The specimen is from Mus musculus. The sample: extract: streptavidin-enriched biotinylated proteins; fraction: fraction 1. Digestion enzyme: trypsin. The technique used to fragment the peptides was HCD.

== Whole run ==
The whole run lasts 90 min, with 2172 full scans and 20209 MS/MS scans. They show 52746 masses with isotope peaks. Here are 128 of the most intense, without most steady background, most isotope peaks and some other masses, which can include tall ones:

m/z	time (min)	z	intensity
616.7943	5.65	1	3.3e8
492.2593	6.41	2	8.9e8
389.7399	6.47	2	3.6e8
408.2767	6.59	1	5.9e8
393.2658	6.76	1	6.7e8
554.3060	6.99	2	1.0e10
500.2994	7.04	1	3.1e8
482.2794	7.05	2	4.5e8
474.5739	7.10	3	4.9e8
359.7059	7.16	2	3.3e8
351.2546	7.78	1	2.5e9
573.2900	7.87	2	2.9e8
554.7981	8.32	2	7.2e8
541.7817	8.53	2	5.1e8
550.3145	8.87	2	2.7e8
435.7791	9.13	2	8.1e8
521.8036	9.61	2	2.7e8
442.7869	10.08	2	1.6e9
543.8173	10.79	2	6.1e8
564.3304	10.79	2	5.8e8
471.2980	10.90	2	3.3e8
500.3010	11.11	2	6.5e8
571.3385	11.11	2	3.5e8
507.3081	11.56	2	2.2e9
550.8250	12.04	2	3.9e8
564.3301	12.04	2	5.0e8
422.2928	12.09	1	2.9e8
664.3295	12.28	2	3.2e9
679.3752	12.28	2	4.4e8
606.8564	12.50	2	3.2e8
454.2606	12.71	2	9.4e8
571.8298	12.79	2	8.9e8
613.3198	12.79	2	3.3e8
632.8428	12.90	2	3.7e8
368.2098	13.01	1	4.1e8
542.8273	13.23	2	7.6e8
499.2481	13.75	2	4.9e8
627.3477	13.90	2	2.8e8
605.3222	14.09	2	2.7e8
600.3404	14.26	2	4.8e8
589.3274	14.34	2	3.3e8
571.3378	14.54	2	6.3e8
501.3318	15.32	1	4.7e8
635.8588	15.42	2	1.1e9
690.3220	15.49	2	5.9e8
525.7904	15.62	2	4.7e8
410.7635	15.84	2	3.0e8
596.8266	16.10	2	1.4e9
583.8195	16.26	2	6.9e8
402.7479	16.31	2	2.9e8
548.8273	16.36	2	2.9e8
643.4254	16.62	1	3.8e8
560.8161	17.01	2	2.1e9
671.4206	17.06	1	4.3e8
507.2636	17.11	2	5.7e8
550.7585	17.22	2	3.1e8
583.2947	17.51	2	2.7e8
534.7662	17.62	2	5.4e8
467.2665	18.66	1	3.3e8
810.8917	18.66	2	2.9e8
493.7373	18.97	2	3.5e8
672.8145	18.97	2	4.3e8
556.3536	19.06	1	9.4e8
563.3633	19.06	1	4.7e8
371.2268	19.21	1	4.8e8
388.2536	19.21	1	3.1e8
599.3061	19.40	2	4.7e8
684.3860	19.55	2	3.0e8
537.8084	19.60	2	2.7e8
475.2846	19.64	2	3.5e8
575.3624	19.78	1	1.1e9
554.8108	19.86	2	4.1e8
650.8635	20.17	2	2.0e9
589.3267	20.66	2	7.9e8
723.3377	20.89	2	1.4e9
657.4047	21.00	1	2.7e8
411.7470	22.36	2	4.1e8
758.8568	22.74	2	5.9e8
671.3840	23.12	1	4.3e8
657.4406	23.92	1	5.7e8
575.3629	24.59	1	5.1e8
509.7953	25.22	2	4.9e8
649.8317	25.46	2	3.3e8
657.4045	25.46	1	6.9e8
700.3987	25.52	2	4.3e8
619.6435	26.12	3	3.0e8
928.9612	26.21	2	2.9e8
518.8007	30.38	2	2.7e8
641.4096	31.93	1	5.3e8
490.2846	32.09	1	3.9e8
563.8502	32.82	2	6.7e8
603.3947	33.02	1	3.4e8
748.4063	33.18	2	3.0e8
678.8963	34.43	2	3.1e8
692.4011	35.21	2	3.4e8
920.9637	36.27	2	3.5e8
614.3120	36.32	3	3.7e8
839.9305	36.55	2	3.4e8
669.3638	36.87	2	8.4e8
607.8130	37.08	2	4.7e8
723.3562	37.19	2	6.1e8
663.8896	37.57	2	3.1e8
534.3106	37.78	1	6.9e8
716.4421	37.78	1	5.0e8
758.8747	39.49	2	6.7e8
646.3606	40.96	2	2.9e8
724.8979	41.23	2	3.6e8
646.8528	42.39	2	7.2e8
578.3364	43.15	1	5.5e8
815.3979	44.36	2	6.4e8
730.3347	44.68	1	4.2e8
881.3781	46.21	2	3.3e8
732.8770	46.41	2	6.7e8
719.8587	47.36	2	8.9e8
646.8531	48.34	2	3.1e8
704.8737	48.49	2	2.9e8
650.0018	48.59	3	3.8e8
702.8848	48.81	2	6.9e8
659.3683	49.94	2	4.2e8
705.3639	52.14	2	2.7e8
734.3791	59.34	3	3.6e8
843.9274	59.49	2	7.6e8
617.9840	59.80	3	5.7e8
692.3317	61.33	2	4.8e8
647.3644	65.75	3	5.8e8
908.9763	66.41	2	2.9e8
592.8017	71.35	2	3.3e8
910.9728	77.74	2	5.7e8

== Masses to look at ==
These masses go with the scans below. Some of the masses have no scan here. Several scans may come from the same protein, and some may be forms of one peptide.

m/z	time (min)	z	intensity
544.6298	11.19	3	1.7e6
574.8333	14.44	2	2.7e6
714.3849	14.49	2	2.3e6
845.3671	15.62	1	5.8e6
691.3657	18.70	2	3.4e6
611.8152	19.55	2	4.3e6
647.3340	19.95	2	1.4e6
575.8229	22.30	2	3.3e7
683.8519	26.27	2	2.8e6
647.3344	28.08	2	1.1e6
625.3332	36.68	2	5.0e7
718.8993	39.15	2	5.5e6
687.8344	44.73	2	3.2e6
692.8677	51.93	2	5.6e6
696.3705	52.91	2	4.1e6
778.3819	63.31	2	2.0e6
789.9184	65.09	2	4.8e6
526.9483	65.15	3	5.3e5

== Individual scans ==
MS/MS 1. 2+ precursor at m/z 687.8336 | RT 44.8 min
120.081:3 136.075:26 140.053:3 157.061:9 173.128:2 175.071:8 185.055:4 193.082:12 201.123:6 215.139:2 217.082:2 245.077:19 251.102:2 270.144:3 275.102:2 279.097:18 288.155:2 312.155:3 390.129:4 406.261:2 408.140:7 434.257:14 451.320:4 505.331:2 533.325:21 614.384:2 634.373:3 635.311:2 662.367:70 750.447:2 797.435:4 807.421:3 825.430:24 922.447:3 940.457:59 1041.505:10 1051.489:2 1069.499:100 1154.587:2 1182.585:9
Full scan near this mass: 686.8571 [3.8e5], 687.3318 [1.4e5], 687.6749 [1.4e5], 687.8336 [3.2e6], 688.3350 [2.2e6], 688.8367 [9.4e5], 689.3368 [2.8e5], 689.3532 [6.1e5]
Matched peaks: 193.082 = y2 +SS, 434.257 = b1 +[+304.2071]-E, 533.325 = b2 +V, 662.367 = b3 +E, 825.430 = b4 +Y, 940.457 = b5 +D, 1069.499 = b6 +E, 1182.585 = b7 +L, 175.071 = y2-18, 288.155 = y3-18, 807.421 = b4-18, 922.447 = b5-18, 1051.489 = b6-18, 406.261 = a1, 505.331 = a2, 634.373 = a3, 797.435 = a4, 1041.505 = a6, 1154.587 = a7, 173.128 = int(LS-28), 201.123 = int(LS), 217.082 = int(DE-28), 245.077 = int(DE), 251.102 = int(YD-28), 279.097 = int(YD), 390.129 = int(EYD-18), 408.140 = int(EYD), 136.075 = immonium Y
Candidates:
1) [+304.2071]-EVEYDELSS (prob. 0.99)

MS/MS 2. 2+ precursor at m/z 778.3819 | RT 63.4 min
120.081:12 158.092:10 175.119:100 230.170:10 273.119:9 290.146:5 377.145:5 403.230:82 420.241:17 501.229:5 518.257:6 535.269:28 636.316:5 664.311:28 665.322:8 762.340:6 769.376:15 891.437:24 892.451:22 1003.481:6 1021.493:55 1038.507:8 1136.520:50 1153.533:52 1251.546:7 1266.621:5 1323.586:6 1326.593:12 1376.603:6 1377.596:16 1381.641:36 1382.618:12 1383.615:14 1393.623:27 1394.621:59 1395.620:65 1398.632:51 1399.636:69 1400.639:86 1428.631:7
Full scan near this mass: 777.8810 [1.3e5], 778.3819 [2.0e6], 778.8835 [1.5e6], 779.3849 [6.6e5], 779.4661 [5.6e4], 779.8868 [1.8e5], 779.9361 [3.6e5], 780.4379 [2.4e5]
Matched peaks: 175.119 = y1 +R, 290.146 = y2 +D, 403.230 = y3 +L, 518.257 = y4 +D, 665.322 = y5 +F, 892.451 = y7 +LN, 1021.493 = y8 +E, 1136.520 = y9 +D, 420.241 = b1 +[+304.2071]-D, 535.269 = b2 +D, 664.311 = b3 +E, 891.437 = b5 +LN, 1038.507 = b6 +F, 1153.533 = b7 +D, 1266.621 = b8 +L, 1381.641 = b9 +D, 158.092 = y1-17, 273.119 = y2-17, 501.229 = y4-17, 762.340 = y6-17, 1003.481 = y8-18, 636.316 = a3, 769.376 = precursor-18^2, 377.145 = int(NFD), 120.081 = immonium F
Candidates:
1) [+304.2071]-DDELNFDLDR (prob. 0.99)

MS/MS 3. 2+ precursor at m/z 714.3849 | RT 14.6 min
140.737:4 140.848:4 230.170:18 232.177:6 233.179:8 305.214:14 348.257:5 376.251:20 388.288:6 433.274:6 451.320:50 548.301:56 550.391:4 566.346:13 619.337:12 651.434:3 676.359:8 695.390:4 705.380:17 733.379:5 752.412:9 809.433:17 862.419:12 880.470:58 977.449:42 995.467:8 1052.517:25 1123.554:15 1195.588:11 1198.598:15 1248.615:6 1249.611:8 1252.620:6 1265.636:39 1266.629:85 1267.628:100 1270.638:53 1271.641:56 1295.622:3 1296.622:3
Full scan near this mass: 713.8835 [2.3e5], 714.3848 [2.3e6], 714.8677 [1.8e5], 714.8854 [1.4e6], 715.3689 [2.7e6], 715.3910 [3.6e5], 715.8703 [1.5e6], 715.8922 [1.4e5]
Matched peaks: 451.320 = y1 +K[+304.2071], 566.346 = y2 +D, 695.390 = y3 +E, 752.412 = y4 +G, 809.433 = y5 +G, 880.470 = y6 +A, 1052.517 = y8 +GD, 376.251 = b1 +[+304.2071]-A, 433.274 = b2 +G, 548.301 = b3 +D, 619.337 = b4 +A, 676.359 = b5 +G, 733.379 = b6 +G, 862.419 = b7 +E, 977.449 = b8 +D, 348.257 = a1, 705.380 = precursor-18^2, 305.214 = whole tag
Candidates:
1) [+304.2071]-AGDAGGEDK[+304.2071] (prob. 0.99)

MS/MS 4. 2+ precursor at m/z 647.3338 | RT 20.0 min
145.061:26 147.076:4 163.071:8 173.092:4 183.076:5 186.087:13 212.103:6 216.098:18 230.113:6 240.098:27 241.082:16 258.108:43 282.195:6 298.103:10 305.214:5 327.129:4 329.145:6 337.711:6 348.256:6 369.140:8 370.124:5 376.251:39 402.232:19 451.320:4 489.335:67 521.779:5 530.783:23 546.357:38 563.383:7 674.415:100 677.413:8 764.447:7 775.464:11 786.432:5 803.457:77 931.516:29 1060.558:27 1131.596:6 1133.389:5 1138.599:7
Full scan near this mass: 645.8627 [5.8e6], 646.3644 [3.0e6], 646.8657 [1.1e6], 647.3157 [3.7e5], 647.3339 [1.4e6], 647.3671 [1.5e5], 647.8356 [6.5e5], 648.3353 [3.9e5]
Matched peaks: 163.071 = y2 +GS, 376.251 = b1 +[+304.2071]-A, 489.335 = b2 +L, 546.357 = b3 +G, 674.415 = b4 +Q, 803.457 = b5 +E, 931.516 = b6 +Q, 1060.558 = b7 +E, 1131.596 = b8 +A, 145.061 = y2-18, 216.098 = y3-18, 786.432 = b5-17, 348.256 = a1, 775.464 = a5, 186.087 = int(GQ), 230.113 = int(QE-28), 240.098 = int(QE-18), 258.108 = int(QE), 329.145 = int(QEA), 305.214 = whole tag
Candidates:
1) [+304.2071]-ALGQEQEAGS (prob. 0.99)

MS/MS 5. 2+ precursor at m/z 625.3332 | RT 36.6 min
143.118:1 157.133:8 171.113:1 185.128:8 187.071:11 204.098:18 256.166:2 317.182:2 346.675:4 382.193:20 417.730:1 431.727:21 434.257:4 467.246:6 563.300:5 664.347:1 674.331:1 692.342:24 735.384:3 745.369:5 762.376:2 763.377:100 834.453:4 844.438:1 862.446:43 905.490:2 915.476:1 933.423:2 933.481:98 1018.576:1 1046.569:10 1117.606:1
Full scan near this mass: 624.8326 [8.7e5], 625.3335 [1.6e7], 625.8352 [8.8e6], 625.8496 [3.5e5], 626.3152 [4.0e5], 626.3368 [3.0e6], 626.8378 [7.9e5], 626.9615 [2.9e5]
Matched peaks: 204.098 = y2 +AN, 317.182 = y3 +I, 434.257 = b1 +[+304.2071]-E, 563.300 = b2 +E, 692.342 = b3 +E, 763.377 = b4 +A, 862.446 = b5 +V, 933.481 = b6 +A, 1046.569 = b7 +I, 1117.606 = b8 +A, 187.071 = y2-17, 674.331 = b3-18, 745.369 = b4-18, 844.438 = b5-18, 915.476 = b6-18, 664.347 = a3, 735.384 = a4, 834.453 = a5, 905.490 = a6, 1018.576 = a7, 143.118 = int(AV-28), 157.133 = int(AI-28), 171.113 = int(AV), 185.128 = int(AI), 256.166 = int(AIA)
Candidates:
1) [+304.2071]-EEEAVAIAN (prob. 0.99)

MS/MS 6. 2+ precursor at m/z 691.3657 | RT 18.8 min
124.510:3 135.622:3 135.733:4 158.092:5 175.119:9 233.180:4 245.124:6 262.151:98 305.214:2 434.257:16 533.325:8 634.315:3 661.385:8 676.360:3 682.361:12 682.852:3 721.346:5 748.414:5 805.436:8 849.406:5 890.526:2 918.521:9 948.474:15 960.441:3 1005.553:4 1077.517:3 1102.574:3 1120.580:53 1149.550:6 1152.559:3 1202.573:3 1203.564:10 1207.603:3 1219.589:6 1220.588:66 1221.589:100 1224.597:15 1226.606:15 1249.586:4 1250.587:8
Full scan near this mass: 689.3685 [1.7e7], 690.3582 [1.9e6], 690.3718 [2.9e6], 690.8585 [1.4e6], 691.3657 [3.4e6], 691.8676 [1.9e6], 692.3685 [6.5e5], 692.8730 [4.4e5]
Matched peaks: 175.119 = y1 +R, 262.151 = y2 +S, 634.315 = y6, 721.346 = y7 +S, 849.406 = y8 +Q, 948.474 = y9 +V, 434.257 = b1 +[+304.2071]-E, 533.325 = b2 +V, 661.385 = b3 +Q, 748.414 = b4 +S, 805.436 = b5 +G, 918.521 = b6 +L, 1005.553 = b7 +S, 1120.580 = b8 +D, 1207.603 = b9 +S, 158.092 = y1-17, 245.124 = y2-17, 1102.574 = b8-18, 890.526 = a6, 682.361 = precursor-18^2, 682.852 = precursor-17^2, 305.214 = whole tag
Candidates:
1) [+304.2071]-EVQSGLSDSR (prob. 0.99)

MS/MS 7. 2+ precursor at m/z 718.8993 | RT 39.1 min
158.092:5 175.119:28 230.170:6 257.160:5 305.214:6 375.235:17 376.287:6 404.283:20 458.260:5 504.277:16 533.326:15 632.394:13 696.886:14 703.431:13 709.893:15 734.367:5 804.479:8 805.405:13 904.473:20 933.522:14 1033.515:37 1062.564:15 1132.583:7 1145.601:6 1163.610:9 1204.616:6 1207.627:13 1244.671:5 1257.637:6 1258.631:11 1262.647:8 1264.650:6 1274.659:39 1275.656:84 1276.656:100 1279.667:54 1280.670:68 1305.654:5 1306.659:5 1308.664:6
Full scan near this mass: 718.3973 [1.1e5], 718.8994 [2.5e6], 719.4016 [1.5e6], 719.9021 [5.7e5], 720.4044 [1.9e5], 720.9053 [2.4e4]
Matched peaks: 175.119 = y1 +R, 375.235 = y3 +TV, 504.277 = y4 +E, 734.367 = y6 +TE, 805.405 = y7 +A, 904.473 = y8 +V, 1033.515 = y9 +E, 404.283 = b1 +[+304.2071]-V, 533.326 = b2 +E, 632.394 = b3 +V, 703.431 = b4 +A, 804.479 = b5 +T, 933.522 = b6 +E, 1062.564 = b7 +E, 1163.610 = b8 +T, 158.092 = y1-17, 257.160 = y2-17, 1145.601 = b8-18, 1244.671 = b9-18, 376.287 = a1, 709.893 = precursor-18^2, 305.214 = whole tag
Candidates:
1) [+304.2071]-VEVATEETVR (prob. 0.99)

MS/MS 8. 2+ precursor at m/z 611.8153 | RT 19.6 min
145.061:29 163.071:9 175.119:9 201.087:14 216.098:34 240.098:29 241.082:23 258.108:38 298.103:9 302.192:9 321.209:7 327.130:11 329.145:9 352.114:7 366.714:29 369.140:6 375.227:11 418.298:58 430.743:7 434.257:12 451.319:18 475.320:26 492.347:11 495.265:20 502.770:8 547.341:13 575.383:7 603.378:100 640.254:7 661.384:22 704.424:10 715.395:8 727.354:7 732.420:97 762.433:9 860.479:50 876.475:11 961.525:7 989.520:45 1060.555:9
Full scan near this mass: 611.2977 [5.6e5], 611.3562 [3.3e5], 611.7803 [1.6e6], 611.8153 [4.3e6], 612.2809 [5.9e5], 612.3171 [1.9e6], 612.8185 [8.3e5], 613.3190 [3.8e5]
Against scan 4, the neutral mass is about 71.04 Da lighter. Recurring here: scan 4's y2. Shifted by that mass: scan 4's b2 to 418.298 (b1 here), b3 to 475.320 (b2 here), b4 to 603.378 (b3 here), b5 to 732.420 (b4 here), b6 to 860.479 (b5 here).
Matched peaks: 163.071 = y2 +GS, 418.298 = b1 +[+304.2071]-L, 475.320 = b2 +G, 603.378 = b3 +Q, 732.420 = b4 +E, 860.479 = b5 +Q, 989.520 = b6 +E, 1060.555 = b7 +A, 145.061 = y2-18, 216.098 = y3-18, 715.395 = b4-17, 575.383 = a3, 704.424 = a4, 961.525 = a6, 201.087 = int(EA), 240.098 = int(QE-18), 258.108 = int(QE), 329.145 = int(QEA)
Candidates:
1) [+304.2071]-LGQEQEAGS (prob. 0.99)

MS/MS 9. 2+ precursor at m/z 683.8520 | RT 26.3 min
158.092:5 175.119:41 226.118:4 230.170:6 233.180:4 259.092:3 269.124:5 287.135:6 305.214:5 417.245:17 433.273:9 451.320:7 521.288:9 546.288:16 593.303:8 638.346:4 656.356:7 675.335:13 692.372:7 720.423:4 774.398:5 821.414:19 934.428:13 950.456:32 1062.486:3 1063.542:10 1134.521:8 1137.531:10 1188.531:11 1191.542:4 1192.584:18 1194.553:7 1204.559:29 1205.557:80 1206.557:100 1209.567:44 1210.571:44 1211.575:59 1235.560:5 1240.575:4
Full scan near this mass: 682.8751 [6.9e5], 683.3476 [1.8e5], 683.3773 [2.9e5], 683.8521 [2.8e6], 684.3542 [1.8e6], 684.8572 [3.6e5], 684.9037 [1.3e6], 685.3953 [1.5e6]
Matched peaks: 175.119 = y1 +R, 417.245 = y3 +IE, 546.288 = y4 +E, 675.335 = y5 +E, 774.398 = y6 +V, 934.428 = y7 +C[+57.0215], 433.273 = b1 +[+304.2071]-Q, 593.303 = b2 +C[+57.0215], 692.372 = b3 +V, 821.414 = b4 +E, 950.456 = b5 +E, 1063.542 = b6 +I, 1192.584 = b7 +E, 158.092 = y1-17, 287.135 = y2-17, 305.214 = whole tag
Candidates:
1) [+304.2071]-QC[+57.0215]VEEIER (prob. 0.99)

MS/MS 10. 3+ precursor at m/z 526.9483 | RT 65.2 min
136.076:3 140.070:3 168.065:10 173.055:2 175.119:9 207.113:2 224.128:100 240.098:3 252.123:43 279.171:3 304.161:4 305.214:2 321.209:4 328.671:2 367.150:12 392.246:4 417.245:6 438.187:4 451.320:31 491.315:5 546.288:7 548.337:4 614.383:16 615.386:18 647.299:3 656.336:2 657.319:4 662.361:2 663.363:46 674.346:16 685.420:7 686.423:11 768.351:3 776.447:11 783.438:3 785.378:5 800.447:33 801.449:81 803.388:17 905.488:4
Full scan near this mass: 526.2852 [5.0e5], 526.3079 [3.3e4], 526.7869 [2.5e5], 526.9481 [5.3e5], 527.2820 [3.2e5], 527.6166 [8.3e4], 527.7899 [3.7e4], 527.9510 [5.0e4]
Matched peaks: 175.119 = y1 +R, 304.161 = y2 +E, 417.245 = y3 +L, 546.288 = y4 +E, 674.346 = y5 +Q, 803.388 = y6 +E, 392.246 = b1 +[+304.2071]-S, 491.315 = b2 +V, 548.337 = b3 +G, 663.363 = b4 +D, 776.447 = b5 +I, 905.488 = b6 +E, 656.336 = y5-18, 657.319 = y5-17, 328.671 = y5-18^2, 785.378 = y6-18, 305.214 = whole tag
Candidates:
1) [+304.2071]-SVGDIEQELER (prob. 0.99)

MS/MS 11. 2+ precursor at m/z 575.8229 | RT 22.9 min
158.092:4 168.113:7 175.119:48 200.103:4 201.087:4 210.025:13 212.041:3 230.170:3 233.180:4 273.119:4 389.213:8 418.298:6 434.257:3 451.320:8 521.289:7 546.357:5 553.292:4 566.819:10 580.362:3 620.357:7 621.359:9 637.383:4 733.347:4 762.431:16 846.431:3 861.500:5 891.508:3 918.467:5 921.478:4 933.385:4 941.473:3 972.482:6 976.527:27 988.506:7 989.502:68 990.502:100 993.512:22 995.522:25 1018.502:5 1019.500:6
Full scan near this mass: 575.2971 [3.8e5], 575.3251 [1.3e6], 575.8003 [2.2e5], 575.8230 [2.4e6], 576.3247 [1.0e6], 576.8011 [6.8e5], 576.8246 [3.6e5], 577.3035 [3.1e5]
Matched peaks: 175.119 = y1 +R, 389.213 = y3 +VD, 733.347 = y6 +QSE, 418.298 = b1 +[+304.2071]-L, 546.357 = b2 +Q, 762.431 = b4 +SE, 861.500 = b5 +V, 976.527 = b6 +D, 158.092 = y1-17, 273.119 = y2-17, 566.819 = precursor-18^2
Candidates:
1) [+304.2071]-LQSEVDR (prob. 0.98)

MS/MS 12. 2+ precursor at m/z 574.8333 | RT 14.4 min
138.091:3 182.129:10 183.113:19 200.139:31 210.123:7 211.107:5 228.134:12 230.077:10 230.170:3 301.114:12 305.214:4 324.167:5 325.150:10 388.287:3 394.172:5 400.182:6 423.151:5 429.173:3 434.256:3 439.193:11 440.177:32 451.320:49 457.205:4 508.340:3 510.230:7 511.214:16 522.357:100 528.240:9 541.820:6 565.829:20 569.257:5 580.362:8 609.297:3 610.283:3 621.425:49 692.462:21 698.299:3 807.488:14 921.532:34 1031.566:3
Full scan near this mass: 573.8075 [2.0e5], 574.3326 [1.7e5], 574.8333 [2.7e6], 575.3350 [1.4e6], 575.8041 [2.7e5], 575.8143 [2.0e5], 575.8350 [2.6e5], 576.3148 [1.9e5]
Matched peaks: 451.320 = y1 +K[+304.2071], 522.357 = y2 +A, 621.425 = y3 +V, 692.462 = y4 +A, 807.488 = y5 +D, 921.532 = y6 +N, 228.134 = b2 +QV, 457.205 = b4 +ND, 528.240 = b5 +A, 210.123 = b2-18, 211.107 = b2-17, 324.167 = b3-18, 325.150 = b3-17, 439.193 = b4-18, 440.177 = b4-17, 510.230 = b5-18, 511.214 = b5-17, 609.297 = b6-18, 610.283 = b6-17, 200.139 = a2, 565.829 = precursor-18^2, 230.077 = int(ND), 301.114 = int(NDA), 400.182 = int(VNDA), 305.214 = whole tag
Candidates:
1) QVNDAVAK[+304.2071] (prob. 0.99)

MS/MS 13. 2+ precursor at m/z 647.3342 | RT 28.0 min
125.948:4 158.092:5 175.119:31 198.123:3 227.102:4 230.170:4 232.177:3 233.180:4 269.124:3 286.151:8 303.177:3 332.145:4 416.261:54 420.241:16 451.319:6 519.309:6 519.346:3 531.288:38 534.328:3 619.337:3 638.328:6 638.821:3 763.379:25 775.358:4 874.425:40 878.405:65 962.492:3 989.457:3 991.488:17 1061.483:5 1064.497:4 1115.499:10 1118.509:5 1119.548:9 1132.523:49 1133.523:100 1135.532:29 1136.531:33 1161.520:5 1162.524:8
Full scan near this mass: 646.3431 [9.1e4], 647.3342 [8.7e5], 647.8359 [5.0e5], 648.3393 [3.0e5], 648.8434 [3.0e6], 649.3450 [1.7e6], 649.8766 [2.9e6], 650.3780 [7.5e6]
Matched peaks: 175.119 = y1 +R, 303.177 = y2 +Q, 416.261 = y3 +L, 531.288 = y4 +D, 775.358 = y6 +ED, 874.425 = y7 +V, 420.241 = b1 +[+304.2071]-D, 519.309 = b2 +V, 763.379 = b4 +ED, 878.405 = b5 +D, 991.488 = b6 +L, 1119.548 = b7 +Q, 158.092 = y1-17, 286.151 = y2-17, 638.328 = precursor-18^2, 638.821 = precursor-17^2
Candidates:
1) [+304.2071]-DVEDDLQR (prob. 0.99)

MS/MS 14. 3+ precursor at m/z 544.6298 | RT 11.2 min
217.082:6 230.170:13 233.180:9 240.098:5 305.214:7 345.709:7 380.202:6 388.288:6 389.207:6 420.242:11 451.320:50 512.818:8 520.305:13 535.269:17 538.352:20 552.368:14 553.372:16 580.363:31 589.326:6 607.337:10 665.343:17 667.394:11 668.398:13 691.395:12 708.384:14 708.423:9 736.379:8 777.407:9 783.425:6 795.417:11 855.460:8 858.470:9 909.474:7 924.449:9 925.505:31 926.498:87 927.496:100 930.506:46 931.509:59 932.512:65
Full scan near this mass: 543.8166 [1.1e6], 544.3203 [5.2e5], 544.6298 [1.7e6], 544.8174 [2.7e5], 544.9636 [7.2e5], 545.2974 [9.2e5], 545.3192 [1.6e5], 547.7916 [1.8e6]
Matched peaks: 451.320 = y1 +K[+304.2071], 580.363 = y2 +E, 708.423 = y3 +Q, 520.305 = b2 +[+304.2071]-SQ, 607.337 = b3 +S, 708.384 = b4 +T, 795.417 = b5 +S, 691.395 = y3-17, 345.709 = y3-18^2, 589.326 = b3-18, 777.407 = b5-18, 305.214 = whole tag
Candidates:
1) [+304.2071]-SQSTSEQEK[+304.2071] (prob. 0.99)

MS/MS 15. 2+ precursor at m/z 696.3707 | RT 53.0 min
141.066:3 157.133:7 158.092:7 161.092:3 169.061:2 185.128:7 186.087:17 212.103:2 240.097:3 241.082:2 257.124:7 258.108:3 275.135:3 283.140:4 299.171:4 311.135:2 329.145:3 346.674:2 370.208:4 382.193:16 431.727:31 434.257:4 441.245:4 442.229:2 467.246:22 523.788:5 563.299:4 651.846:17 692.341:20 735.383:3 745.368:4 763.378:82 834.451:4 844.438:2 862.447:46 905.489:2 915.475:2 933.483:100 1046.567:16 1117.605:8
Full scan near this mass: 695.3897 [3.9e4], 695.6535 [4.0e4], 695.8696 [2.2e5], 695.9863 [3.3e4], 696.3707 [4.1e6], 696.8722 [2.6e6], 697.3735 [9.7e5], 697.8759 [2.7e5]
Compared with scan 5, the neutral mass is about 142.08 Da heavier. The peaks in common include that scan's b1, b2, b3, b4, b5, b6, b7 and b8.
Matched peaks: 161.092 = y2 +AA, 275.135 = y3 +N, 434.257 = b1 +[+304.2071]-E, 563.299 = b2 +E, 692.341 = b3 +E, 763.378 = b4 +A, 862.447 = b5 +V, 933.483 = b6 +A, 1046.567 = b7 +I, 1117.605 = b8 +A, 257.124 = y3-18, 258.108 = y3-17, 329.145 = y4-17, 442.229 = y5-17, 745.368 = b4-18, 844.438 = b5-18, 915.475 = b6-18, 735.383 = a4, 834.451 = a5, 905.489 = a6, 157.133 = int(AI-28), 158.092 = int(AN-28), 185.128 = int(AI), 186.087 = int(AN), 299.171 = int(IAN), 370.208 = int(AIAN)
Candidates:
1) [+304.2071]-EEEAVAIANAA (prob. 0.99)

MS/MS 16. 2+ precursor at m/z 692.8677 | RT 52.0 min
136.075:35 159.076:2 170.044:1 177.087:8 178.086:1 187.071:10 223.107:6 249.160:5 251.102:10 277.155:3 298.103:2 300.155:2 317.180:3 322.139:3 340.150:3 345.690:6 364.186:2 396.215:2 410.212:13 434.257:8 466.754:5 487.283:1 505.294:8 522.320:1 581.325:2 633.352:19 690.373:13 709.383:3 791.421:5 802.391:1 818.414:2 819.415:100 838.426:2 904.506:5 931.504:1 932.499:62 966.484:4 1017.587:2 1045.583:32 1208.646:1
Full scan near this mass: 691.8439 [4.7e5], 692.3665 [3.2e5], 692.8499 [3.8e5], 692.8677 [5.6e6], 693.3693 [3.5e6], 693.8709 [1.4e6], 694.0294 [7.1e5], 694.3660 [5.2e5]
Matched peaks: 177.087 = y2 +SA, 340.150 = y3 +Y, 434.257 = b1 +[+304.2071]-E, 505.294 = b2 +A, 633.352 = b3 +Q, 690.373 = b4 +G, 819.415 = b5 +E, 932.499 = b6 +I, 1045.583 = b7 +L, 1208.646 = b8 +Y, 159.076 = y2-18, 322.139 = y3-18, 487.283 = b2-18, 802.391 = b5-17, 791.421 = a5, 904.506 = a6, 1017.587 = a7, 187.071 = int(GE), 223.107 = int(YS-28), 249.160 = int(LY-28), 251.102 = int(YS), 277.155 = int(LY), 300.155 = int(GEI), 364.186 = int(LYS), 136.075 = immonium Y
Candidates:
1) [+304.2071]-EAQGEILYSA (prob. 0.99)

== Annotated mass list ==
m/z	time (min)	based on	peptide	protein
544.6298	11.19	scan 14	[+304.2071]-SQSTSEQEK[+304.2071]	Bcr
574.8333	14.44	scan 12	QVNDAVAK[+304.2071]	Aldh5a1
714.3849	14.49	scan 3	[+304.2071]-AGDAGGEDK[+304.2071]	Epb41l1
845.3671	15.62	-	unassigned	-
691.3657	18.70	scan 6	[+304.2071]-EVQSGLSDSR	Dync2h1
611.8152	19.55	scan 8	[+304.2071]-LGQEQEAGS	Praf2
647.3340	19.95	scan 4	[+304.2071]-ALGQEQEAGS	Praf2
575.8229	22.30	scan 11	[+304.2071]-LQSEVDR	Dync2h1
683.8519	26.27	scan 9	[+304.2071]-QC[+57.0215]VEEIER	Bcr
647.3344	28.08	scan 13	[+304.2071]-DVEDDLQR	Naa35
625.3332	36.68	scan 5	[+304.2071]-EEEAVAIAN	Aldh5a1
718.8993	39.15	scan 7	[+304.2071]-VEVATEETVR	Epb41l1
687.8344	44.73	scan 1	[+304.2071]-EVEYDELSS	Dync2h1
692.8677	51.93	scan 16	[+304.2071]-EAQGEILYSA	Aldh5a1
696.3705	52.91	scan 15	[+304.2071]-EEEAVAIANAA	Aldh5a1
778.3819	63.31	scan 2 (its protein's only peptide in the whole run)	[+304.2071]-DDELNFDLDR	Mgrn1 (rests on one peptide)
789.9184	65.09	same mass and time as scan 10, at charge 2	[+304.2071]-SVGDIEQELER	Bcr
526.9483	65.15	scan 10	[+304.2071]-SVGDIEQELER	Bcr

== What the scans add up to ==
- Scans 1, 6 and 11: 3 peptides of Cytoplasmic dynein 2 heavy chain 1 (Dync2h1, Q45VK7). These scans cover residues 541-550, 1183-1189 and 1933-1941 of its 4306 residues.
- Scans 3 and 7: 2 peptides of Erythrocyte membrane protein band 4.1 like 1 (Epb41l1, E9PV14). These scans cover residues 611-620 and 1199-1207 of its 1556 residues.
- Scans 4 and 8: 2 peptides of PRA1 family protein 2 (Praf2, Q9JIG8). These scans cover residues 169-178 of its 178 residues.
- Scans 5, 12, 15 and 16: 4 peptides of Succinate-semialdehyde dehydrogenase, mitochondrial (Aldh5a1, Q8BWF0). These scans cover residues 140-149, 383-390 and 440-450 of its 523 residues.
- Scans 9, 10 and 14: 3 peptides of Breakpoint cluster region protein (Bcr, Q6PAJ1). These scans cover residues 27-37, 301-309 and 1072-1079 of its 1270 residues.